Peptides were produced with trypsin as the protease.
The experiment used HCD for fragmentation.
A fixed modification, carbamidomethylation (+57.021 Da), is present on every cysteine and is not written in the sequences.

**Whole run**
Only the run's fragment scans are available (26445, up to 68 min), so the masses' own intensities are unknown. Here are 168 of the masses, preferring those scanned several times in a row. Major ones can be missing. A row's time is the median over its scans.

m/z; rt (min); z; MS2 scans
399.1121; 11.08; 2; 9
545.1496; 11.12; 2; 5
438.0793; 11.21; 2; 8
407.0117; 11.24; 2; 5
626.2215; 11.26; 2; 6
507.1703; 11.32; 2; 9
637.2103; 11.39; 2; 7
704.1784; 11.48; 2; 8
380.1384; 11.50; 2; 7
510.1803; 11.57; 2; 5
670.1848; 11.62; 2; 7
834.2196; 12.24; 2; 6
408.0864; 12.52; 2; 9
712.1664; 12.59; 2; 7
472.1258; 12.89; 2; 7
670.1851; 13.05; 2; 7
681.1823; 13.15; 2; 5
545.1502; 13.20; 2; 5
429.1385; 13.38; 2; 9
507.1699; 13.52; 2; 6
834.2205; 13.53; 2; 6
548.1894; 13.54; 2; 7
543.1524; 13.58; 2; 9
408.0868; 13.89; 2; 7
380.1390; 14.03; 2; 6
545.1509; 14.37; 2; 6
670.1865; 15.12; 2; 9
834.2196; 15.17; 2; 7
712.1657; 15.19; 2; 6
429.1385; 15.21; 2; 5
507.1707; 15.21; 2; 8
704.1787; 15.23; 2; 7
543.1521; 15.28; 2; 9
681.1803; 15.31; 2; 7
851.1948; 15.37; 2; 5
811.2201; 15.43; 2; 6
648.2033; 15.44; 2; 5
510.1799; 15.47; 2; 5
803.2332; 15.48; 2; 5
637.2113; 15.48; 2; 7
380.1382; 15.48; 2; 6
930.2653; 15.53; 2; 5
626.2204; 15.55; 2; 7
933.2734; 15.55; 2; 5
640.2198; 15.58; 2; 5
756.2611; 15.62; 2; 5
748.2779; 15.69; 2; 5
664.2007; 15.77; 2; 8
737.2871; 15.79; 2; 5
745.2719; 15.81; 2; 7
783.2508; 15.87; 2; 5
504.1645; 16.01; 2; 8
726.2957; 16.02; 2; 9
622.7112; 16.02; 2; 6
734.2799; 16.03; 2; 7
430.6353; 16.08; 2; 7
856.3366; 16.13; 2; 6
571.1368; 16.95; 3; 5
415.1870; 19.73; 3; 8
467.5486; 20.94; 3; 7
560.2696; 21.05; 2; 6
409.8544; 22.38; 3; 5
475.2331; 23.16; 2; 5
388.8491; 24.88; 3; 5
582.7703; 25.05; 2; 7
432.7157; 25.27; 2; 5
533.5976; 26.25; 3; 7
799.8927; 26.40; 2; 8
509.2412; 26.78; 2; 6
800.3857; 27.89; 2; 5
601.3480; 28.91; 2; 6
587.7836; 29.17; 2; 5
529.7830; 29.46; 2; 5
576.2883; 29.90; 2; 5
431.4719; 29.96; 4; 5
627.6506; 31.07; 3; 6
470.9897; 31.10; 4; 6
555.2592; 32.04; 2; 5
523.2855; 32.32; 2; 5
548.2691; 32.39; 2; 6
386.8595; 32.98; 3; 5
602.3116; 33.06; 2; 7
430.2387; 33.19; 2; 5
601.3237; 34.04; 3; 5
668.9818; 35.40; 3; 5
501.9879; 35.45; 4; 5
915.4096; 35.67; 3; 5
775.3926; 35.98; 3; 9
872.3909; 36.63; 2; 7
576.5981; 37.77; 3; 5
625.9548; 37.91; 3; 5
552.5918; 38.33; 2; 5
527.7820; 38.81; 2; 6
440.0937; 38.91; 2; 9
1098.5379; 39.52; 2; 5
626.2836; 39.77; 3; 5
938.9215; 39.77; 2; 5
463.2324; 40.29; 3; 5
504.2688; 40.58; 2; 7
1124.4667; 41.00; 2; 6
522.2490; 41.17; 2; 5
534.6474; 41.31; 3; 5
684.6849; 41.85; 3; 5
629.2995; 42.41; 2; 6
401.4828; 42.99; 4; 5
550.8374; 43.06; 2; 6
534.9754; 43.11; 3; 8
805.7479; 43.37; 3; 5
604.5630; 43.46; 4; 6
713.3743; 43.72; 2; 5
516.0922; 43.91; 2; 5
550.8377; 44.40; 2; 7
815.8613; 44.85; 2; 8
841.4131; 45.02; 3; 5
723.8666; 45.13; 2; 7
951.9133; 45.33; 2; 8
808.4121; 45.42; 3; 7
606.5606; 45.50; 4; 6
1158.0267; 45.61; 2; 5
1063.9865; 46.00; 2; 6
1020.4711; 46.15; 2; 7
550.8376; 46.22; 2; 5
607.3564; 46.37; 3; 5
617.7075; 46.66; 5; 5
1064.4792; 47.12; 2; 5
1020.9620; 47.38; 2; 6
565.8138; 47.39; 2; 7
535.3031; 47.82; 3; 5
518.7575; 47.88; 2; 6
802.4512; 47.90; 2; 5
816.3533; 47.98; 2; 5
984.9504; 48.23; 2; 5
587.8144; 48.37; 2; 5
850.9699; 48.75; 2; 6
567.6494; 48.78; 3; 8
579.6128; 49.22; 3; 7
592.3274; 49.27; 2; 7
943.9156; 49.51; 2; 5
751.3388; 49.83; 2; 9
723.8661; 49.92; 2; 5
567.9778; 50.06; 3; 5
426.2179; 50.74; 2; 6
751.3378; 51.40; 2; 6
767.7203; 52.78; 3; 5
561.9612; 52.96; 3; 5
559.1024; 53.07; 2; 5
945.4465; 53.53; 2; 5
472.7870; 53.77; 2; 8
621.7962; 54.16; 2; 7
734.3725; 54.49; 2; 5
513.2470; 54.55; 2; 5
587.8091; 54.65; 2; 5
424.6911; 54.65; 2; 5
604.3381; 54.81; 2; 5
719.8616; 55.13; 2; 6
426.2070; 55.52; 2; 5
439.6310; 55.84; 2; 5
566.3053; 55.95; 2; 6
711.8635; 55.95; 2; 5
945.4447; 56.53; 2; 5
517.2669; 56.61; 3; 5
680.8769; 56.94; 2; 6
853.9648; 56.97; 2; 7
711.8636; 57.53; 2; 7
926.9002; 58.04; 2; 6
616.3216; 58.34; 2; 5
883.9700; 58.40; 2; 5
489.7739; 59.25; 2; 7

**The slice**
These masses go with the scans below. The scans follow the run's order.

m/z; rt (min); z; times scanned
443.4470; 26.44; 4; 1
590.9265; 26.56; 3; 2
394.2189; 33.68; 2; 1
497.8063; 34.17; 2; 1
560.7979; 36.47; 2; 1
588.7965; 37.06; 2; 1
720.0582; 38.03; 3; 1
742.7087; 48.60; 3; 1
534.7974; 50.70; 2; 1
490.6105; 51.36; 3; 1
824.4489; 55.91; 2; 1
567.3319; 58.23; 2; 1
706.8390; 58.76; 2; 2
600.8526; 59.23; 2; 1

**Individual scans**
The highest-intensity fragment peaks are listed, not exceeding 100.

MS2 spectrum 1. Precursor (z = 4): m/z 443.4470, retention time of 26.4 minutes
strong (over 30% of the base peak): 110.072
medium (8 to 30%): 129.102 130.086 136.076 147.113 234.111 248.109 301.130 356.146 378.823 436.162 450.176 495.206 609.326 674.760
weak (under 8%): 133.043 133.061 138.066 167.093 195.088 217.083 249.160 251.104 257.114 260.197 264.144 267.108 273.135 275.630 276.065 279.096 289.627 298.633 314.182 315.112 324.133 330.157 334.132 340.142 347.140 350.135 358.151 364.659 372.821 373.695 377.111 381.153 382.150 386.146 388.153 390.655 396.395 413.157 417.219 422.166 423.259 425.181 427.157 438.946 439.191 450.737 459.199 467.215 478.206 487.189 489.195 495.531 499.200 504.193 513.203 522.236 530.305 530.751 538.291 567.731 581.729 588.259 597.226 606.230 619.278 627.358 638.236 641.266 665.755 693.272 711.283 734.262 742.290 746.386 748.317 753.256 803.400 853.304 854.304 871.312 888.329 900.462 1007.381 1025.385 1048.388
Interpretation: HYGHTDCPGHADYIK [0.99]
Peak annotations:
110.07,immonium H
129.10,y1-H2O
130.09,y1-NH3
133.04,immonium C(cam)
136.08,immonium Y
147.11,y1
167.09,internal-GH-CO
195.09,internal-GH
217.08,internal-TD
248.11,b4++
251.10,internal-DY-CO
260.20,y2
273.14,a2
276.07,internal-DC
279.10,internal-DY
289.63,b5-H2O++
298.63,b5++
301.13,b2
315.11,internal-CPG
324.13,internal-HAD
330.16,a3
340.14,b3-H2O
347.14,b6-H2O++
350.14,internal-ADY
356.15,b6++
358.15,b3
373.70,y6++
377.11,internal-TDC
381.15,internal-GHAD
388.15,b10+++
423.26,y3
427.16,b7-H2O++
436.16,b7++
438.95,parent-H2O++++
439.19,parent-NH3++++
450.18,b12+++
450.74,y8++
459.20,internal-YGHT
467.22,a4
478.21,internal-PGHAD
495.21,b4
504.19,b9-H2O++
513.20,b9++
522.24,y9-NH3++
530.75,y9++
538.29,y4
581.73,b10++
588.26,y10++
609.33,y5
641.27,internal-PGHADY
665.76,b12-H2O++
674.76,b12++
693.27,b6-H2O
711.28,b6
746.39,y6
803.40,y7
853.30,b7-H2O
871.31,b7
900.46,y8
1007.38,b9-H2O
1025.39,b9

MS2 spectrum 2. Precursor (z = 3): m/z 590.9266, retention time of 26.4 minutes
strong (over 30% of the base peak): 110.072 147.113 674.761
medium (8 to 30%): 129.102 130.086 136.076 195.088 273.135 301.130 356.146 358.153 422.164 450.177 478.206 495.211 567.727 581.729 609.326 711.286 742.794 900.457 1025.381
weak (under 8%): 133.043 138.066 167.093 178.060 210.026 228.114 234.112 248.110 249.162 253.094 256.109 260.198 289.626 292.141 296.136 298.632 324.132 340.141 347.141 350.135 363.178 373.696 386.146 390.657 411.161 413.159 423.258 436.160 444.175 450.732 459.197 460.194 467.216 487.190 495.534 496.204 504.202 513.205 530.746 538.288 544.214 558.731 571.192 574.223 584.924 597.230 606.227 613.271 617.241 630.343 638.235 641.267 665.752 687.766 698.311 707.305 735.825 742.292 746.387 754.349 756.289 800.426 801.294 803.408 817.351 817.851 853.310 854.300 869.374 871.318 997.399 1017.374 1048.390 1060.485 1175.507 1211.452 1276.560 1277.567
Same neutral mass as scan 1, at another charge and at about the same time. Recurring here: scan 1's y4, y5, y6, y6++, y7, y8, y8++ and y9++.
Interpretation: HYGHTDCPGHADYIK [0.99]
Peak annotations:
110.07,immonium H
129.10,y1-H2O
130.09,y1-NH3
133.04,immonium C(cam)
136.08,immonium Y
147.11,y1
167.09,internal-GH-CO
195.09,internal-GH
248.11,b4++
260.20,y2
273.14,a2
289.63,b5-H2O++
292.14,internal-PGH
296.14,internal-GHT
298.63,b5++
301.13,b2
324.13,internal-HAD
340.14,b3-H2O
347.14,b6-H2O++
350.14,internal-ADY
356.15,b6++
358.15,b3
363.18,internal-PGHA
373.70,y6++
411.16,internal-GHTD
423.26,y3
436.16,b7++
450.73,y8++
459.20,internal-YGHT
467.22,a4
478.21,internal-PGHAD
487.19,internal-HADY
495.21,b4
504.20,b9-H2O++
513.21,b9++
530.75,y9++
538.29,y4
581.73,b10++
584.92,parent-H2O+++
609.33,y5
617.24,b11++
641.27,internal-PGHADY
665.75,b12-H2O++
674.76,b12++
698.31,y12-H2O++
707.31,y12++
711.29,b6
735.83,y13++
746.39,y6
756.29,b13++
803.41,y7
817.35,y14++
817.85,y14++ isotope
853.31,b7-H2O
871.32,b7
900.46,y8
997.40,a9
1025.38,b9
1060.49,y9
1175.51,y10
1276.56,y11
1277.57,y11 isotope

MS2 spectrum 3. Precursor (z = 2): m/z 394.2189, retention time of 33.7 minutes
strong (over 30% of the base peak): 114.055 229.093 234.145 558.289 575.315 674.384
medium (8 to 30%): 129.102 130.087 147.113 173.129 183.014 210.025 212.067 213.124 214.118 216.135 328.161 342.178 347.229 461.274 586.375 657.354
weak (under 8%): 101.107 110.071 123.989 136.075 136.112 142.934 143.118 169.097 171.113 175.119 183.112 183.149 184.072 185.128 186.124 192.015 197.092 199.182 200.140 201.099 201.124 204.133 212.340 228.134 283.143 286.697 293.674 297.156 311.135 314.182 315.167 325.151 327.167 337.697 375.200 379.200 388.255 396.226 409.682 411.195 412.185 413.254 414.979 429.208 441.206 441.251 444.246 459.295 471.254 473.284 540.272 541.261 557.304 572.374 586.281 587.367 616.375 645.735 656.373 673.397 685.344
Interpretation: [Acetyl]-AVNNISK [0.99]
Peak annotations:
101.11,immonium K
114.06,b1
129.10,y1-H2O
130.09,y1-NH3
147.11,y1
173.13,internal-IS-CO
183.11,internal-IS-H2O
185.13,a2
186.12,internal-VN-CO
200.14,internal-NI-CO
201.10,internal-NN-CO
201.12,internal-IS
213.12,b2
214.12,internal-VN
216.14,y2-H2O
228.13,internal-NI
229.09,internal-NN
234.15,y2
297.16,internal-NIS-H2O
315.17,internal-NIS
327.17,b3
328.16,internal-VNN
337.70,y6++
342.18,internal-NNI
347.23,y3
429.21,internal-NNIS
441.21,b4
444.25,y4-NH3
461.27,y4
557.30,y5-H2O
558.29,y5-NH3
575.32,y5
656.37,y6-H2O
657.35,y6-NH3
674.38,y6

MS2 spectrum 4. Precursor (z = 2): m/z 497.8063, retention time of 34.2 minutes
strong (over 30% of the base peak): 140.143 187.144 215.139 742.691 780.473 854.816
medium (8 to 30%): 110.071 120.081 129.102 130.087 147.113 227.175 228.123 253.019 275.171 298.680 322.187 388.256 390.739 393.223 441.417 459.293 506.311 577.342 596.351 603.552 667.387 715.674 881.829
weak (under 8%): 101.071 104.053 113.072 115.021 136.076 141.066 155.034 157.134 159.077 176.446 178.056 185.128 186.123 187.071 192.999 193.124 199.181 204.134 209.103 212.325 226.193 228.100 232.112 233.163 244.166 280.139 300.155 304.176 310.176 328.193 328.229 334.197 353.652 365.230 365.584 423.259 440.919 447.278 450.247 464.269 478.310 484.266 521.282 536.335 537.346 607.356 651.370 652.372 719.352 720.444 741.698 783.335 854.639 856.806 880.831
Interpretation: TLLAHAIAGK [0.99]
Peak annotations:
110.07,immonium H
129.10,y1-H2O
130.09,y1-NH3
147.11,y1
186.12,y2-H2O
187.14,a2
204.13,y2
215.14,b2
275.17,y3
280.14,internal-AHA
298.68,y6++
322.19,internal-LAH
334.20,y7++
388.26,y4
390.74,y8++
393.22,internal-LAHA
447.28,y9++
459.29,y5
596.35,y6
607.36,b6
667.39,y7
720.44,b7
780.47,y8

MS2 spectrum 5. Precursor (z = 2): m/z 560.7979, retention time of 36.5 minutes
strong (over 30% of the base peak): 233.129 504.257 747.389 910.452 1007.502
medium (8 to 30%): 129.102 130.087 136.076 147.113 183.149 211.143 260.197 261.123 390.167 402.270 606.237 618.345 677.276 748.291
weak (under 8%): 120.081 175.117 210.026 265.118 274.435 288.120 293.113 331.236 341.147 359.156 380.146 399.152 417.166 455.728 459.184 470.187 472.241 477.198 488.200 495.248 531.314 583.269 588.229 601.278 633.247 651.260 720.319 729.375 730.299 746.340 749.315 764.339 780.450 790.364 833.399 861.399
Interpretation: IPYESEAAIK [0.99]
Peak annotations:
129.10,y1-H2O
130.09,y1-NH3
136.08,immonium Y
147.11,y1
183.15,a2
211.14,b2
233.13,internal-PY-CO
260.20,y2
261.12,internal-PY
265.12,internal-YE-CO
288.12,internal-SEA
293.11,internal-YE
331.24,y3
359.16,internal-SEAA
380.15,internal-YES
390.17,internal-PYE
402.27,y4
455.73,y8++
477.20,internal-PYES
495.25,y9-H2O++
504.26,y9++
531.31,y5
606.24,internal-PYESE
618.35,y6
677.28,internal-PYESEA
729.38,y7-H2O
747.39,y7
790.36,b7
833.40,a8
861.40,b8
910.45,y8
1007.50,y9

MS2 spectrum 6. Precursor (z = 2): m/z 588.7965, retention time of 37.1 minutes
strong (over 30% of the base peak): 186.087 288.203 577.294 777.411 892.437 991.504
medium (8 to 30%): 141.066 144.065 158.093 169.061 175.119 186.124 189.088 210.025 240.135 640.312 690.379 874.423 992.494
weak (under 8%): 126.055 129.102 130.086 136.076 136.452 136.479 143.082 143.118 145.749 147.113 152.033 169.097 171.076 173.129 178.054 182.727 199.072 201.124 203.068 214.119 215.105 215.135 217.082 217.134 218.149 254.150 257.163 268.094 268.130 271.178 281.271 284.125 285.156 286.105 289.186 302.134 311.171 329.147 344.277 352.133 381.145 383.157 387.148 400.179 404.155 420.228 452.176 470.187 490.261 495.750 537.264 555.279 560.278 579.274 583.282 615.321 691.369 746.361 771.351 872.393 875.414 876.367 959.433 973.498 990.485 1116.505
Interpretation: ANVDSISSDIR [0.99]
Peak annotations:
158.09,a2
169.06,b2-NH3
173.13,internal-SI-CO
175.12,y1
186.09,b2
186.12,internal-NV-CO
201.12,internal-SI
203.07,internal-DS
214.12,internal-NV
215.11,internal-VD
257.16,a3
268.13,b3-NH3
271.18,y2-NH3
284.13,internal-VDS-H2O
285.16,b3
288.20,y2
302.13,internal-VDS
329.15,internal-NVD
383.16,b4-NH3
400.18,b4
470.19,b5-NH3
490.26,y4
577.29,y5
690.38,y6
777.41,y7
874.42,y8-H2O
875.41,y8-NH3
892.44,y8
973.50,y9-H2O
991.50,y9

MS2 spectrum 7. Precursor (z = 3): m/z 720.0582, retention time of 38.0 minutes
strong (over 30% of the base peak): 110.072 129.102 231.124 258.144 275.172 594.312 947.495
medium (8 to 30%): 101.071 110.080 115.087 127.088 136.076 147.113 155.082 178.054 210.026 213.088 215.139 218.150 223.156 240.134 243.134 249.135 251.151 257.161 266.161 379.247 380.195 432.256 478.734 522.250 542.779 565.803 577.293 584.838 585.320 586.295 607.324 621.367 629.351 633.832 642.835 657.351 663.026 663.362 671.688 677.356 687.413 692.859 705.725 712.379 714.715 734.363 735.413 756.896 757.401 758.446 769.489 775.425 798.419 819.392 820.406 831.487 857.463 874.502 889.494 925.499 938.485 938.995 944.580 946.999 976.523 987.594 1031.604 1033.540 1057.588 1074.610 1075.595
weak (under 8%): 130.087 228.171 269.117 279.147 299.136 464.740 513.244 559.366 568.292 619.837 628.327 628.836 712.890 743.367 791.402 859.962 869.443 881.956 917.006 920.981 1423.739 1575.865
Interpretation: unassigned

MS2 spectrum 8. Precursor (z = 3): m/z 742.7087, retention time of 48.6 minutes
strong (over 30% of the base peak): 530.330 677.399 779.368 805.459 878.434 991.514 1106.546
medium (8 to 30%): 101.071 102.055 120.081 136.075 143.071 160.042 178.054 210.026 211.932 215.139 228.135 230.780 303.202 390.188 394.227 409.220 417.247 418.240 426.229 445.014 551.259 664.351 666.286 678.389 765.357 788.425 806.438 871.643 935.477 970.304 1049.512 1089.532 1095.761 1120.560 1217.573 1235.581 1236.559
Interpretation: unknown

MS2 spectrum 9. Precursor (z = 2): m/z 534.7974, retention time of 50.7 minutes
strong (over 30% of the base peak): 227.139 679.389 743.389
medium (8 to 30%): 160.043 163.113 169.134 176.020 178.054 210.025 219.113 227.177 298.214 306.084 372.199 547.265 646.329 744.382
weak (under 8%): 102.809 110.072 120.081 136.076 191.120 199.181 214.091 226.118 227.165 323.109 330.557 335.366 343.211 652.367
Interpretation: [Acetyl]-ALVPVGM[Oxidation]APR [0.99]
Peak annotations:
227.14,b2
298.21,a3
343.21,y3
372.20,y7++
547.27,y5
646.33,y6
679.39,y7-CH4SO
743.39,y7

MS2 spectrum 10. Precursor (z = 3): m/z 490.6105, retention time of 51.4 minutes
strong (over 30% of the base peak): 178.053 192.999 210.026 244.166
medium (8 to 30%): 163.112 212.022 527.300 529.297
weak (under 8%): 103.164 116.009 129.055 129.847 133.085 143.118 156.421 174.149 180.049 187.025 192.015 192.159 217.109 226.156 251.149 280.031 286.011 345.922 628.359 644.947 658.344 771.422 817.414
Interpretation: IHLYMLAVGIDPK [0.99]
Peak annotations:
226.16,y2-H2O
244.17,y2
251.15,b2
527.30,b4
529.30,y5
628.36,y6
658.34,b5
771.42,b6

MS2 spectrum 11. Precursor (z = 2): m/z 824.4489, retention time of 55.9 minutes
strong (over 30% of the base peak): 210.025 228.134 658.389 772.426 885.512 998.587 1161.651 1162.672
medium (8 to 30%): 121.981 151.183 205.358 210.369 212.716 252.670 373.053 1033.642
Interpretation: INAGMYILNPSVLSR [0.45]; INAGMYLLNPSVLSR [0.45]
Peak annotations, taking the likeliest candidate:
228.13,b2
658.39,y6
772.43,y7
885.51,y8
998.59,y9
1161.65,y10

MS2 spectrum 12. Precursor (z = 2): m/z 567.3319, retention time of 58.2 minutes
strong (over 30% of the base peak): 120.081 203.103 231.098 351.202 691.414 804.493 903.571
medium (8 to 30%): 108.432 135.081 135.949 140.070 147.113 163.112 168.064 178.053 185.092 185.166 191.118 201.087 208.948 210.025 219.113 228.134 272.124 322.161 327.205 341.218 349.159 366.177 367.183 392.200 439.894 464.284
Interpretation: TEVLNLLGFK [0.99]
Peak annotations:
120.08,immonium F
147.11,y1
203.10,a2
228.13,internal-LN
231.10,b2
327.21,internal-VLN
341.22,internal-LNL
351.20,y3
464.28,y4
691.41,y6
804.49,y7
903.57,y8

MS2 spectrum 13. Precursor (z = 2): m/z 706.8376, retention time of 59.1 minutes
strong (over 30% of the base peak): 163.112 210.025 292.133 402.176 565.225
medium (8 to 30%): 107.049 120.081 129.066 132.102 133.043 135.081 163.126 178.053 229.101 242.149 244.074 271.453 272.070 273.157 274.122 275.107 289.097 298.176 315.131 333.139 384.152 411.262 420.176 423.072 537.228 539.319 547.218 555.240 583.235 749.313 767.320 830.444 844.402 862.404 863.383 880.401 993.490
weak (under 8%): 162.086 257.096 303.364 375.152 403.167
Interpretation: not identified

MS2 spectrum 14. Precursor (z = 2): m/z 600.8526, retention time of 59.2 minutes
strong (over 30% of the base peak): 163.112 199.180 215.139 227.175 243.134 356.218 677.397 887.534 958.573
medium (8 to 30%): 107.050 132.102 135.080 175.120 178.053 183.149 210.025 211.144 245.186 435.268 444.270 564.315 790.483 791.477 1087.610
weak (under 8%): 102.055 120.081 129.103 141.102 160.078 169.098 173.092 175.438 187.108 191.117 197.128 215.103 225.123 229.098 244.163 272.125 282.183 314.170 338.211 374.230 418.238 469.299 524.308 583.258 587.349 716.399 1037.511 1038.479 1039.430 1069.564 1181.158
Interpretation: LEAPLLEFLR [0.99]
Peak annotations:
102.06,immonium E
120.08,immonium F
141.10,internal-AP-CO
169.10,internal-AP
175.12,y1
183.15,internal-PL-CO
199.18,internal-LL-CO
211.14,internal-PL
215.14,a2
225.12,b2-H2O
227.18,internal-LL
243.13,b2
282.18,internal-APL
314.17,b3
356.22,internal-LLE
435.27,y3
444.27,y7++
524.31,b5
564.32,y4
677.40,y5
790.48,y6
887.53,y7
958.57,y8
1087.61,y9

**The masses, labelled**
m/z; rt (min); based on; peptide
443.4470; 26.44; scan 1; HYGHTDCPGHADYIK
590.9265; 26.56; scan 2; HYGHTDCPGHADYIK
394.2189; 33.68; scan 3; [Acetyl]-AVNNISK
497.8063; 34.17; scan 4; TLLAHAIAGK
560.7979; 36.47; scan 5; IPYESEAAIK
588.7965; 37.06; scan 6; ANVDSISSDIR
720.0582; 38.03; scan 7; not assigned
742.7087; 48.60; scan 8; not assigned
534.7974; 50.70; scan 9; [Acetyl]-ALVPVGM[Oxidation]APR
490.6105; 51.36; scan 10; IHLYMLAVGIDPK
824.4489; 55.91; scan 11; INAGMYILNPSVLSR (I or L uncertain)
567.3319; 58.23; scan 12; TEVLNLLGFK
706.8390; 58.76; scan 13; not assigned
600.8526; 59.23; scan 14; LEAPLLEFLR